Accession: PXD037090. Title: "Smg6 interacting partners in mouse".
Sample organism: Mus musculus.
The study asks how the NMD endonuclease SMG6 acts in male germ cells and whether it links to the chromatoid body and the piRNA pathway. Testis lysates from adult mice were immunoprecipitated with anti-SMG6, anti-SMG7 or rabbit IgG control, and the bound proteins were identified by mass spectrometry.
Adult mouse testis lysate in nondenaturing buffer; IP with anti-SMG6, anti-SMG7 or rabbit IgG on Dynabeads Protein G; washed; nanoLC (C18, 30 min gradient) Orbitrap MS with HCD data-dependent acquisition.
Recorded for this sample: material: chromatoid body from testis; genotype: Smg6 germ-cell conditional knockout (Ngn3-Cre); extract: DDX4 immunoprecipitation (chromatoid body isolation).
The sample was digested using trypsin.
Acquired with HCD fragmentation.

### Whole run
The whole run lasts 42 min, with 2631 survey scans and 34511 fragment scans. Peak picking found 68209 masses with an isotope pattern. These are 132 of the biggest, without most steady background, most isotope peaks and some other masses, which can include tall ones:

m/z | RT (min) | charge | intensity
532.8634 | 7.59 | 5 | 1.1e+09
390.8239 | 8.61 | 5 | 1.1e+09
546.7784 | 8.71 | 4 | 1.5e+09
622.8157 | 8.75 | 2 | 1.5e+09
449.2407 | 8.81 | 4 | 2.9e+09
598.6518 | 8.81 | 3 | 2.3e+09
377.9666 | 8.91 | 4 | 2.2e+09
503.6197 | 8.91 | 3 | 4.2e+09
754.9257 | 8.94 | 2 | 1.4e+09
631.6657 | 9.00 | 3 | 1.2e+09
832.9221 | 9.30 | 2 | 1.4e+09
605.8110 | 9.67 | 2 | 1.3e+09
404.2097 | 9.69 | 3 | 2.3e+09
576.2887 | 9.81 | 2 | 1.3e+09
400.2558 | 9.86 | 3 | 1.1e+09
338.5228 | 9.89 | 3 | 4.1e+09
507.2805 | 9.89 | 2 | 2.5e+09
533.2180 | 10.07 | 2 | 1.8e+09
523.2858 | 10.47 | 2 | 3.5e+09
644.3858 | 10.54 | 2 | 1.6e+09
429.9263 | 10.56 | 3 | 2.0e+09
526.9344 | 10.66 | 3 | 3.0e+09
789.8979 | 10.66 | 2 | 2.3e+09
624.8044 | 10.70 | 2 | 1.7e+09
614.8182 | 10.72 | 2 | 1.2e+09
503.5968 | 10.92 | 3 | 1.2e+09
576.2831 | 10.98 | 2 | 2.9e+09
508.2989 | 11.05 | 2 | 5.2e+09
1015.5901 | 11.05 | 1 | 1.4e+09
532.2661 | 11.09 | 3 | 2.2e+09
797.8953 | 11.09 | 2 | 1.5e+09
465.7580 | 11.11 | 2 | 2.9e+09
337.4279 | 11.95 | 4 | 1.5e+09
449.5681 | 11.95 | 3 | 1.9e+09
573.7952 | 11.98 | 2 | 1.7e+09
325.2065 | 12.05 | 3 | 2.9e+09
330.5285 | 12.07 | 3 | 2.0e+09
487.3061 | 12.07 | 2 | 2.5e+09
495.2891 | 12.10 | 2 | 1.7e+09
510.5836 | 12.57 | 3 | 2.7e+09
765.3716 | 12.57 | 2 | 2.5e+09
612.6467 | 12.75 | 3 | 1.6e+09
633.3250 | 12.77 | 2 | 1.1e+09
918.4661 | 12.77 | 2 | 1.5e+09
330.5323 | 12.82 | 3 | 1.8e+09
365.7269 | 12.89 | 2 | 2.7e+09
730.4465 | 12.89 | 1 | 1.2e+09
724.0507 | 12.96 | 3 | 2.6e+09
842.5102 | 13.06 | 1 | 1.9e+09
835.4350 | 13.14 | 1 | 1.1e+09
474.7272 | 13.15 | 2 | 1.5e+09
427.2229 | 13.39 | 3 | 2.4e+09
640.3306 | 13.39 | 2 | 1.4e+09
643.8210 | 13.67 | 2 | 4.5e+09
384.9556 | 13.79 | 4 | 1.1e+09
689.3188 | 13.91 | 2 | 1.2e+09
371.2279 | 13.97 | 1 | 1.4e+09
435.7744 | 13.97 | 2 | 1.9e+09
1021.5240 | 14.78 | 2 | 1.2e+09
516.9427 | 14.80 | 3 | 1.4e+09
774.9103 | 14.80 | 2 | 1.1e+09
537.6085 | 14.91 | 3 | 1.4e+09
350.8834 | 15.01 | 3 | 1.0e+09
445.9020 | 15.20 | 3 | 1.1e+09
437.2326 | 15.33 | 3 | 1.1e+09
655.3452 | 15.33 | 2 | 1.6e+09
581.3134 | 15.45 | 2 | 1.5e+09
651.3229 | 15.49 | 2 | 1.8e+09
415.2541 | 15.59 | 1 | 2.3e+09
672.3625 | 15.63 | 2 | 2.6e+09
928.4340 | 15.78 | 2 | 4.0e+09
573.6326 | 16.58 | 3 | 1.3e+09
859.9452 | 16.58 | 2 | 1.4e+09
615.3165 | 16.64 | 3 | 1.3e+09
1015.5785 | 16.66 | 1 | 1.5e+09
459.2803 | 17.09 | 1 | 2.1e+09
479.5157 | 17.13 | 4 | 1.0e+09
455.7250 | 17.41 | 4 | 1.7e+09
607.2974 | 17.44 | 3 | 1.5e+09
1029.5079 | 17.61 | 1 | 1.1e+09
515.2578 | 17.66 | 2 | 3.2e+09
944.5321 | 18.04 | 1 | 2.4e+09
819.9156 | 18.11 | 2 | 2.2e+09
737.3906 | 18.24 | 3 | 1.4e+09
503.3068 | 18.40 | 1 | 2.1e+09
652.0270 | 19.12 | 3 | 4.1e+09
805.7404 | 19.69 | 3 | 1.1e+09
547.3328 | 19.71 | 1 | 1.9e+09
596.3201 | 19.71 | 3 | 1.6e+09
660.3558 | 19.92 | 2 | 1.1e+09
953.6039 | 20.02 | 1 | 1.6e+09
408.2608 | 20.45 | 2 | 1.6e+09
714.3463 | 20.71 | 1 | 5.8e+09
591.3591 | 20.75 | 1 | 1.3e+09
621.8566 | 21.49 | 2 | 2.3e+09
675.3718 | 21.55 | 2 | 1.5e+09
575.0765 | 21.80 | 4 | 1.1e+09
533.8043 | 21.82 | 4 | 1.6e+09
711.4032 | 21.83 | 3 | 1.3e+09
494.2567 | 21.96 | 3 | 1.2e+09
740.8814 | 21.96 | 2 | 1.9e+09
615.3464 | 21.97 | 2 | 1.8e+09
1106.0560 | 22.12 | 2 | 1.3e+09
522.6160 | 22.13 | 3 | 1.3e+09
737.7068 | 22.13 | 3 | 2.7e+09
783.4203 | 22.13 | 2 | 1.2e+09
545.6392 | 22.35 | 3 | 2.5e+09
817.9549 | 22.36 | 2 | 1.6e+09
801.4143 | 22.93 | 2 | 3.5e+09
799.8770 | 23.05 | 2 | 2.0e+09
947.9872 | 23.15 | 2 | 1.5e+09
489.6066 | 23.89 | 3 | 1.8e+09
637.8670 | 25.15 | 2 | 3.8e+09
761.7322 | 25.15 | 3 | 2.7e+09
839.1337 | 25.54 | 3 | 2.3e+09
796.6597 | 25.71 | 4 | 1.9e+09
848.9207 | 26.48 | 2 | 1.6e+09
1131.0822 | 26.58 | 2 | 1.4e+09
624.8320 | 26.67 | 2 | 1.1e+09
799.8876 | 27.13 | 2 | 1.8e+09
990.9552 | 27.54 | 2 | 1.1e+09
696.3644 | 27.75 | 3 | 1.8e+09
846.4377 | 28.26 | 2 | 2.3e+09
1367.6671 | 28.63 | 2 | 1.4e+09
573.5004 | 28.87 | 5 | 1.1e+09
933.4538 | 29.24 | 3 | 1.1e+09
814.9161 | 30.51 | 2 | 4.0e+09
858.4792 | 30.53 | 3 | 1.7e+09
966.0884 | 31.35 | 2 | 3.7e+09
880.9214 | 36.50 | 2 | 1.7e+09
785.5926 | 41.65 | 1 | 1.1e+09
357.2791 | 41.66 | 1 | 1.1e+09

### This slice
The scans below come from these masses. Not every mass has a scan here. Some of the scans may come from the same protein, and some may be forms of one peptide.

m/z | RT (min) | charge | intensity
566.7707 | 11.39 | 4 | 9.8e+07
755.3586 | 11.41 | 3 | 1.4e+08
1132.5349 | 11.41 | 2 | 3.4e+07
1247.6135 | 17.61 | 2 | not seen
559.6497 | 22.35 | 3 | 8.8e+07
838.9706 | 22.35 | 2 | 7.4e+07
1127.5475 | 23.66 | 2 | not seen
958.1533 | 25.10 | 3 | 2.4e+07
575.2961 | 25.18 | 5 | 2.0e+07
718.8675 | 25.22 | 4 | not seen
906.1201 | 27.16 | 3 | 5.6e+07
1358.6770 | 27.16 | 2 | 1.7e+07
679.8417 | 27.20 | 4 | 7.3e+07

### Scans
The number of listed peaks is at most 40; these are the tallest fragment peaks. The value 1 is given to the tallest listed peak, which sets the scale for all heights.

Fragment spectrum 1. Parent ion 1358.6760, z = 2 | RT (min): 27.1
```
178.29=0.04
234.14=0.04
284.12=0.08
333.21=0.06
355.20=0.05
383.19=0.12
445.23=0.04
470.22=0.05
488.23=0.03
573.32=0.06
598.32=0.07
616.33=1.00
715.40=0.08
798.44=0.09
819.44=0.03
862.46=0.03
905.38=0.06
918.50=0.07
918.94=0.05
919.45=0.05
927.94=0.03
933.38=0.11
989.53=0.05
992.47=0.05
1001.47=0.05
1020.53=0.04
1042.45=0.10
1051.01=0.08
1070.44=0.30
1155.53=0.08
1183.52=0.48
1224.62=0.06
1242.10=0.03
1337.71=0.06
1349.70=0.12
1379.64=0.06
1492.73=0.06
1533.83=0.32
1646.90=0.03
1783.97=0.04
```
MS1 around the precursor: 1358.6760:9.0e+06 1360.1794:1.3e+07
Marked peaks:
| m/z | ion |
|---|---|
| 234.14 | y2 |
| 284.12 | int(PGE) |
| 333.21 | y3 |
| 383.19 | int(VPGE) |
| 445.23 | y4-NH3 |
| 470.22 | int(PGEVS) |
| 598.32 | y6-H2O |
| 616.33 | y6 |
| 715.40 | y7 |
| 862.46 | y8 |
| 905.38 | a8 |
| 918.94 | b17-H2O^2 |
| 927.94 | b17^2 |
| 933.38 | b8 |
| 989.53 | y19^2 |
| 992.47 | b18-H2O^2 |
| 1001.47 | b18^2 |
| 1020.53 | y10 |
| 1051.01 | b19^2 |
| 1070.44 | b9 |
| 1155.53 | a10 |
| 1183.52 | b10 |
| 1224.62 | y12 |
| 1242.10 | b23^2 |
| 1337.71 | y13 |
| 1379.64 | b12 |
| 1492.73 | b13 |
| 1533.83 | y15 |
| 1646.90 | y16 |
| 1783.97 | y17 |
Leading candidate: YMELSDGHHIPVLGFGTFVPGEVSK (0.99)

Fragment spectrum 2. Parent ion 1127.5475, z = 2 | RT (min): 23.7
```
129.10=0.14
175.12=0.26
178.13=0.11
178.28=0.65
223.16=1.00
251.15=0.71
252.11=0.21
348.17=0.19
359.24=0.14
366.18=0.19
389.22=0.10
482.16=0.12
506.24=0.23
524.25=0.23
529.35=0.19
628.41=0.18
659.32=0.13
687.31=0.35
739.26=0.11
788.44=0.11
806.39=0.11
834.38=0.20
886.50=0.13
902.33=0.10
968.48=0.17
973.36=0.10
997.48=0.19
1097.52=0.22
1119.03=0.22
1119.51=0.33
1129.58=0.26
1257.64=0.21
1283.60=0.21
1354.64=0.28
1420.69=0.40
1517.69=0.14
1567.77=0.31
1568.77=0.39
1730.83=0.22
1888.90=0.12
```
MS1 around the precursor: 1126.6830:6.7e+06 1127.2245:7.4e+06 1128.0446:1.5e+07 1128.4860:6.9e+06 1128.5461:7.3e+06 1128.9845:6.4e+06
Marked peaks:
| m/z | ion |
|---|---|
| 175.12 | y1 |
| 223.16 | a2 |
| 251.15 | b2 |
| 348.17 | b3-H2O |
| 359.24 | y3 |
| 366.18 | b3 |
| 506.24 | b5-H2O |
| 524.25 | b5 |
| 529.35 | y5 |
| 628.41 | y6 |
| 659.32 | a6 |
| 687.31 | b6 |
| 834.38 | b7 |
| 886.50 | y8 |
| 1119.03 | p-NH3^2 |
| 1129.58 | y10 |
| 1257.64 | y11 |
| 1420.69 | y12 |
| 1567.77 | y13 |
| 1568.77 | y13 M+1 |
| 1730.83 | y14 |
| 1888.90 | y16 |
Leading candidate: HIDSAYFYQNEEEVGLAIR (0.99)

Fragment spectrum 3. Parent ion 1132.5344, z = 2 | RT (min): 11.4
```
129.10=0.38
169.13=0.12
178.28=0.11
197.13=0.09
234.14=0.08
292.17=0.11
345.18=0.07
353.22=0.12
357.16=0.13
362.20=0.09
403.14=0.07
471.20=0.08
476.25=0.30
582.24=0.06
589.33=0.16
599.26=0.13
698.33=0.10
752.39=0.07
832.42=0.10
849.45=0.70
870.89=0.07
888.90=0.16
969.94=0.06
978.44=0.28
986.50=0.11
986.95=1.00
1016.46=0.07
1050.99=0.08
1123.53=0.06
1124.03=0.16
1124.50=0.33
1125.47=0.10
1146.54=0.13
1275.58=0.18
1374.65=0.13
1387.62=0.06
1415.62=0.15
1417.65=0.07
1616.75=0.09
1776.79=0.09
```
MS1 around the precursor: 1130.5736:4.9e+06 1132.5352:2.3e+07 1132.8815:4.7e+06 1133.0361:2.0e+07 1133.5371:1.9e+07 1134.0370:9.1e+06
Marked peaks:
| m/z | ion |
|---|---|
| 129.10 | y1-H2O |
| 169.13 | int(PV-CO) |
| 197.13 | int(PV) |
| 234.14 | y2 |
| 292.17 | b2 |
| 345.18 | y3-NH3 |
| 357.16 | int(PVC(cam)) |
| 362.20 | y3 |
| 403.14 | int(C(cam)NQ) |
| 471.20 | int(PVC(cam)N) |
| 476.25 | y4 |
| 589.33 | y5 |
| 599.26 | int(PVC(cam)NQ) |
| 698.33 | int(PVC(cam)NQV) |
| 752.39 | y6 |
| 832.42 | y7-NH3 |
| 849.45 | y7 |
| 888.90 | y14^2 |
| 978.44 | y16-NH3^2 |
| 986.50 | y8 |
| 986.95 | y16^2 |
| 1050.99 | y17^2 |
| 1123.53 | p-H2O^2 |
| 1124.03 | p-NH3^2 |
| 1146.54 | y9 |
| 1275.58 | y10 |
| 1374.65 | y11 |
| 1387.62 | a11 |
| 1415.62 | b11 |
| 1616.75 | y13 |
| 1776.79 | y14 |
Leading candidate: YKPVC(cam)NQVEC(cam)HPYLNQSK (0.99)

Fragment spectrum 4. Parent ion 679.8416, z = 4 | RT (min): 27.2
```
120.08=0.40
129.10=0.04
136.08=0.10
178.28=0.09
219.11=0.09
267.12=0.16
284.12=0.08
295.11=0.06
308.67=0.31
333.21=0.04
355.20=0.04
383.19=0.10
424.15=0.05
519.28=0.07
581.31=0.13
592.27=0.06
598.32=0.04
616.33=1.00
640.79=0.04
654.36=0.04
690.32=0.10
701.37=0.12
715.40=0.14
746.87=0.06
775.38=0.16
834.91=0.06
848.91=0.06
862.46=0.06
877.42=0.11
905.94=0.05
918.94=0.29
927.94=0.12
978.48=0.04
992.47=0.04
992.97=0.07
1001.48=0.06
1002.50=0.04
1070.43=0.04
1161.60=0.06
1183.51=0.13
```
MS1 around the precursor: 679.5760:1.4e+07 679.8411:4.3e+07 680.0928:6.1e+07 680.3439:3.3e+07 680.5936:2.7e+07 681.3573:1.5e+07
Same neutral mass as scan 1, in a different charge state and at about the same time. The peaks in common include that scan's b9, b10, b17^2, b18^2, y3, y6, y7 and y8.
Marked peaks:
| m/z | ion |
|---|---|
| 120.08 | immonium F |
| 129.10 | y1-H2O |
| 136.08 | immonium Y |
| 267.12 | a2 |
| 284.12 | int(PGE) |
| 295.11 | b2 |
| 308.67 | y6^2 |
| 333.21 | y3 |
| 383.19 | int(VPGE) |
| 424.15 | b3 |
| 519.28 | y5 |
| 592.27 | b10^2 |
| 598.32 | y6-H2O |
| 616.33 | y6 |
| 640.79 | b11^2 |
| 690.32 | b12^2 |
| 715.40 | y7 |
| 746.87 | b13^2 |
| 775.38 | b14^2 |
| 848.91 | b15^2 |
| 862.46 | y8 |
| 877.42 | b16^2 |
| 918.94 | b17-H2O^2 |
| 927.94 | b17^2 |
| 992.47 | b18-H2O^2 |
| 992.97 | b18-H2O^2 M+1 |
| 1001.48 | b18^2 |
| 1070.43 | b9 |
| 1183.51 | b10 |
Leading candidate: YMELSDGHHIPVLGFGTFVPGEVSK (0.99)

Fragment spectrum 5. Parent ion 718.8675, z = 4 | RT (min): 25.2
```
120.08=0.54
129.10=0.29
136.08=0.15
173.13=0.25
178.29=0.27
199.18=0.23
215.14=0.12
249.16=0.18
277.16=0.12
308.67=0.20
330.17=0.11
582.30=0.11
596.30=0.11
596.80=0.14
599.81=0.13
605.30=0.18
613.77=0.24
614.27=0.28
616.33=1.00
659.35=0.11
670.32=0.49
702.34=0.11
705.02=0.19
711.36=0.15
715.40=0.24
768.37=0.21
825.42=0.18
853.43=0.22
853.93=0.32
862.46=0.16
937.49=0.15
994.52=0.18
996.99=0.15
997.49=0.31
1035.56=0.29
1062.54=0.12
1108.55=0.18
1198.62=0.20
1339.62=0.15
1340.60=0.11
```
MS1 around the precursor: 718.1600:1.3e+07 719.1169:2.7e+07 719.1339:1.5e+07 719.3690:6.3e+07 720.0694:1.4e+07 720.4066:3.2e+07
Compared with scan 1, this peptide measures about 156.10 Da heavier. Shared peaks include scan 1's y6, y7 and y8. Moved by the same mass: that scan's b10 to 1339.62 (b11 here).
Marked peaks:
| m/z | ion |
|---|---|
| 120.08 | immonium F |
| 129.10 | y1-H2O |
| 136.08 | immonium Y |
| 308.67 | y6^2 |
| 330.17 | int(ELS) |
| 613.77 | b10^2 |
| 614.27 | b10^2 M+1 |
| 616.33 | y6 |
| 670.32 | b11^2 |
| 715.40 | y7 |
| 768.37 | b13^2 |
| 853.43 | b15^2 |
| 853.93 | b15^2 M+1 |
| 862.46 | y8 |
| 996.99 | b18-H2O^2 |
| 997.49 | b18-NH3^2 |
| 1339.62 | b11 |
Leading candidate: RYMELSDGHHIPVLGFGTFVPGEVSK (0.90)

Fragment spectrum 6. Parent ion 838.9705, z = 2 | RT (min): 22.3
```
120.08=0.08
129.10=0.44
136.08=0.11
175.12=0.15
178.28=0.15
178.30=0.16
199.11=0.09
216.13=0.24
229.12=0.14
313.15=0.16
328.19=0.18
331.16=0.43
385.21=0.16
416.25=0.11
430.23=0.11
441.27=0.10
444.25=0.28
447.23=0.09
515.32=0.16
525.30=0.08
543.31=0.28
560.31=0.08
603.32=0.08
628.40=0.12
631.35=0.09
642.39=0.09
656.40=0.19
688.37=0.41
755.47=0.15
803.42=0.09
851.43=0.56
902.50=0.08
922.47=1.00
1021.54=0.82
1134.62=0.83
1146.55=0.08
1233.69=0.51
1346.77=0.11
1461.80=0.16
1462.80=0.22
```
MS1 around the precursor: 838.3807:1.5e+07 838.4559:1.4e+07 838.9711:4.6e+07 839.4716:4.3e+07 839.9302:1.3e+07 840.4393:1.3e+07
Marked peaks:
| m/z | ion |
|---|---|
| 136.08 | immonium Y |
| 175.12 | y1 |
| 199.11 | b2-NH3 |
| 216.13 | b2 |
| 229.12 | int(DI) |
| 313.15 | b3-H2O |
| 328.19 | int(DIV) |
| 331.16 | b3 |
| 416.25 | a4 |
| 441.27 | int(DIVL) |
| 444.25 | b4 |
| 447.23 | y4 |
| 515.32 | a5 |
| 525.30 | b5-H2O |
| 543.31 | b5 |
| 560.31 | y5 |
| 628.40 | a6 |
| 631.35 | y6 |
| 656.40 | b6 |
| 688.37 | y7 |
| 755.47 | b7 |
| 851.43 | y8 |
| 922.47 | y9 |
| 1021.54 | y10 |
| 1134.62 | y11 |
| 1233.69 | y12 |
| 1346.77 | y13 |
| 1461.80 | y14 |
| 1462.80 | y14 M+1 |
Leading candidate: SKDIVLVAYGALGSQR (0.99)

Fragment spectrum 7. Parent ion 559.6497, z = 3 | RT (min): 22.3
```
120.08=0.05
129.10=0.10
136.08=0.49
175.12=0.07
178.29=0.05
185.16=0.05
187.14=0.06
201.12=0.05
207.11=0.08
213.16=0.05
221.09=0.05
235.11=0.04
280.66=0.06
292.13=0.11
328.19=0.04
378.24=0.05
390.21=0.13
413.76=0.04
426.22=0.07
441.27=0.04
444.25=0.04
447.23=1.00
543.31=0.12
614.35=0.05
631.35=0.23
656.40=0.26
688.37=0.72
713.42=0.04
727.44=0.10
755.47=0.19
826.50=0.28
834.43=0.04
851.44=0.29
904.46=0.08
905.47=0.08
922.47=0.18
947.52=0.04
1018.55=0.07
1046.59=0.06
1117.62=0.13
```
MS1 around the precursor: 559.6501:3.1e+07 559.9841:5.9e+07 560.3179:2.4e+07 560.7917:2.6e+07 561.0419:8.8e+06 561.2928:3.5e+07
Same neutral mass as scan 6, in a different charge state and at about the same time. Shared peaks include scan 6's b6, b7, y1, y4, y6, y7, y8 and y9.
Marked peaks:
| m/z | ion |
|---|---|
| 136.08 | immonium Y |
| 175.12 | y1 |
| 185.16 | int(IV-CO) |
| 207.11 | int(AY-CO) |
| 213.16 | int(IV) |
| 221.09 | int(YG) |
| 235.11 | int(AY) |
| 280.66 | y5^2 |
| 292.13 | int(AYG) |
| 328.19 | int(DIV) |
| 378.24 | b7^2 |
| 390.21 | y3 |
| 413.76 | b8^2 |
| 426.22 | y8^2 |
| 441.27 | int(DIVL) |
| 444.25 | b4 |
| 447.23 | y4 |
| 543.31 | b5 |
| 631.35 | y6 |
| 656.40 | b6 |
| 688.37 | y7 |
| 755.47 | b7 |
| 826.50 | b8 |
| 851.44 | y8 |
| 904.46 | y9-H2O |
| 905.47 | y9-H2O M+1 |
| 922.47 | y9 |
| 1046.59 | b10 |
| 1117.62 | b11 |
Leading candidate: SKDIVLVAYGALGSQR (0.98)

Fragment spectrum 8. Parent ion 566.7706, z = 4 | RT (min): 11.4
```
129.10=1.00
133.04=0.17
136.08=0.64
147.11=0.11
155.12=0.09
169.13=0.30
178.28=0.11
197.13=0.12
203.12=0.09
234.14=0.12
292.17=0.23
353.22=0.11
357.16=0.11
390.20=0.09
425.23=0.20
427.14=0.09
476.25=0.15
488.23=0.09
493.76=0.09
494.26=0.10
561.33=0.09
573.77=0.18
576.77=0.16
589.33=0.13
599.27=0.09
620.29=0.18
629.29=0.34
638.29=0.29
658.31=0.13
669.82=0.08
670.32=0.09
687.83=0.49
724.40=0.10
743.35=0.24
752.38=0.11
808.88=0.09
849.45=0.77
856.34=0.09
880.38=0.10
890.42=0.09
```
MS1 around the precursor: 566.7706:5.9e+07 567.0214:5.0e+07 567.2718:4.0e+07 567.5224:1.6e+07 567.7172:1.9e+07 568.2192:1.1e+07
Same neutral mass as scan 3, at another charge and at about the same time. Shared peaks include that scan's b2, y2, y4, y5 and y7.
Marked peaks:
| m/z | ion |
|---|---|
| 129.10 | y1-H2O |
| 133.04 | immonium C(cam) |
| 136.08 | immonium Y |
| 147.11 | y1 |
| 169.13 | int(PV-CO) |
| 197.13 | int(PV) |
| 234.14 | y2 |
| 292.17 | b2 |
| 357.16 | int(PVC(cam)) |
| 425.23 | y7^2 |
| 427.14 | int(EC(cam)H) |
| 476.25 | y4 |
| 493.76 | y8^2 |
| 494.26 | y8^2 M+1 |
| 573.77 | y9^2 |
| 589.33 | y5 |
| 629.29 | y10-H2O^2 |
| 638.29 | y10^2 |
| 658.31 | y16^3 |
| 687.83 | y11^2 |
| 743.35 | y12-NH3^2 |
| 808.88 | y13^2 |
| 849.45 | y7 |
| 880.38 | y14-NH3^2 |
| 890.42 | b7 |
Leading candidate: YKPVC(cam)NQVEC(cam)HPYLNQSK (0.99)

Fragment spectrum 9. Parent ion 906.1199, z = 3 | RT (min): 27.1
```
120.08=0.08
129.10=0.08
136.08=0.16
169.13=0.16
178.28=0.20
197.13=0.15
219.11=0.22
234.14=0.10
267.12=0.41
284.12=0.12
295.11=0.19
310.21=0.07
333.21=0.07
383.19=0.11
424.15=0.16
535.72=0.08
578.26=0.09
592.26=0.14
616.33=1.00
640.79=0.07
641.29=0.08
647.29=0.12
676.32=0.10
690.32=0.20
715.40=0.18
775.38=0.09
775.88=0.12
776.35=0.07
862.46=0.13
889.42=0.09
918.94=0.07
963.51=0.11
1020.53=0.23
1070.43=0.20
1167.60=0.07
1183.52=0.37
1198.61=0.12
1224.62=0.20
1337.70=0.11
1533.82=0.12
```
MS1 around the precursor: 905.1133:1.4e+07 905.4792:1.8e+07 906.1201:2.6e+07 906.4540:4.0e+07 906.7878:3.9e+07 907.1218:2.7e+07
Same neutral mass as scan 1, at another charge and at about the same time. Recurring here: that scan's y3, y6, y7, y8, y10, y12, y13 and y15.
Marked peaks:
| m/z | ion |
|---|---|
| 120.08 | immonium F |
| 129.10 | y1-H2O |
| 136.08 | immonium Y |
| 169.13 | int(PV-CO) |
| 197.13 | int(PV) |
| 234.14 | y2 |
| 267.12 | a2 |
| 284.12 | int(PGE) |
| 295.11 | b2 |
| 310.21 | int(IPV) |
| 333.21 | y3 |
| 383.19 | int(VPGE) |
| 424.15 | b3 |
| 535.72 | b9^2 |
| 592.26 | b10^2 |
| 616.33 | y6 |
| 640.79 | b11^2 |
| 641.29 | b11^2 M+1 |
| 690.32 | b12^2 |
| 715.40 | y7 |
| 775.38 | b14^2 |
| 775.88 | b14^2 M+1 |
| 862.46 | y8 |
| 918.94 | b17-H2O^2 |
| 963.51 | y9 |
| 1020.53 | y10 |
| 1070.43 | b9 |
| 1167.60 | y11 |
| 1183.52 | b10 |
| 1224.62 | y12 |
| 1337.70 | y13 |
| 1533.82 | y15 |
Leading candidate: YMELSDGHHIPVLGFGTFVPGEVSK (0.99)

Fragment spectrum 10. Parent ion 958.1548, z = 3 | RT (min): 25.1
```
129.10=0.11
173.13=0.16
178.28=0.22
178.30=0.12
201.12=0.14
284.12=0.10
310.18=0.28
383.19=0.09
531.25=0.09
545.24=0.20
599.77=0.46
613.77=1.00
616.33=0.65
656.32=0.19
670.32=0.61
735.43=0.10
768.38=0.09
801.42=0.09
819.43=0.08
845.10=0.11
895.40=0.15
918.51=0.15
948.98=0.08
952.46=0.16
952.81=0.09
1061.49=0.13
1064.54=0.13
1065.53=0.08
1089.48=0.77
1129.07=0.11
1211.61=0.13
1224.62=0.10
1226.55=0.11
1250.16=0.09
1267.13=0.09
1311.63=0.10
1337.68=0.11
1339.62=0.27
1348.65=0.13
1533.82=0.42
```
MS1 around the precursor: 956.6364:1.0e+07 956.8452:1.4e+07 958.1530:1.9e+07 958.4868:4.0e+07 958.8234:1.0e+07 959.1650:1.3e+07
Same neutral mass as scan 5, in a different charge state and at about the same time. The peaks in common include that scan's b10^2, b11, b11^2, b13^2 and y6.
Marked peaks:
| m/z | ion |
|---|---|
| 129.10 | y1-H2O |
| 173.13 | int(LS-CO) |
| 201.12 | int(LS) |
| 284.12 | int(PGE) |
| 383.19 | int(VPGE) |
| 545.24 | b9^2 |
| 613.77 | b10^2 |
| 616.33 | y6 |
| 670.32 | b11^2 |
| 768.38 | b13^2 |
| 895.40 | b7 |
| 1061.49 | a9 |
| 1089.48 | b9 |
| 1129.07 | b20^2 |
| 1211.61 | y23^2 |
| 1224.62 | y12 |
| 1226.55 | b10 |
| 1311.63 | b24-NH3^2 |
| 1339.62 | b11 |
| 1533.82 | y15 |
Leading candidate: RYMELSDGHHIPVLGFGTFVPGEVSK (0.90)

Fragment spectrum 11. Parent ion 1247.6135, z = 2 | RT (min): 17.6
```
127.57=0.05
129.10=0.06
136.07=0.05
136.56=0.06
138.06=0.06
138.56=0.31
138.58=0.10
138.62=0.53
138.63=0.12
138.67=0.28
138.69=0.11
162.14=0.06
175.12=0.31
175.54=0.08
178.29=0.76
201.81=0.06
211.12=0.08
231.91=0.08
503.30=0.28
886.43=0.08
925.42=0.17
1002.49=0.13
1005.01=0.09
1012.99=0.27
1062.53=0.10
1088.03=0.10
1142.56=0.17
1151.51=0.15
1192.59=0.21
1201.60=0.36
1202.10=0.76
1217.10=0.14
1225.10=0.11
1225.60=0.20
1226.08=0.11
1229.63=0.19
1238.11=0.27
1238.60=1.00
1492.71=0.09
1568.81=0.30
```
Marked peaks:
| m/z | ion |
|---|---|
| 175.12 | y1 |
| 503.30 | y4 |
| 925.42 | b7 |
| 1151.51 | b9 |
| 1229.63 | y10 |
| 1238.11 | p-H2O^2 |
| 1238.60 | p-NH3^2 |
| 1568.81 | y13 |
Leading candidate: LPC(cam)TC(cam)HRPELVQPC(cam)LEQSLR at M+1 (0.90)

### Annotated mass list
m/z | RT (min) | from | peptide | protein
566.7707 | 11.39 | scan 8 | YKPVC(cam)NQVEC(cam)HPYLNQSK | Akr1cl
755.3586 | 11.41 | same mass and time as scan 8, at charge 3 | YKPVC(cam)NQVEC(cam)HPYLNQSK | Akr1cl
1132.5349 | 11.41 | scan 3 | YKPVC(cam)NQVEC(cam)HPYLNQSK | Akr1cl
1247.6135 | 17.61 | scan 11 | LPC(cam)TC(cam)HRPELVQPC(cam)LEQSLR at M+1 | Akr1cl
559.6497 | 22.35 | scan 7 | SKDIVLVAYGALGSQR | Akr1cl
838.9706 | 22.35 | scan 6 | SKDIVLVAYGALGSQR | Akr1cl
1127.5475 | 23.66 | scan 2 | HIDSAYFYQNEEEVGLAIR | Akr1cl
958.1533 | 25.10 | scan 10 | RYMELSDGHHIPVLGFGTFVPGEVSK | Akr1cl
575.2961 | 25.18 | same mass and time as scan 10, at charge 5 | RYMELSDGHHIPVLGFGTFVPGEVSK | Akr1cl
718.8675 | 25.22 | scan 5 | RYMELSDGHHIPVLGFGTFVPGEVSK | Akr1cl
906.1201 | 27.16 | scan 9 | YMELSDGHHIPVLGFGTFVPGEVSK | Akr1cl
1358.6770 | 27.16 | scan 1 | YMELSDGHHIPVLGFGTFVPGEVSK | Akr1cl
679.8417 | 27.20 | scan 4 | YMELSDGHHIPVLGFGTFVPGEVSK | Akr1cl

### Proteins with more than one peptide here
- Scans 1, 2, 3, 4, 5, 6, 7, 8, 9, 10 and 11: 6 peptides of Aldo-keto reductase family 1, member C-like (Akr1cl, Q3UXL1). These scans cover residues 5-30, 47-65, 84-103, 183-200 and 207-222 of its 322 residues.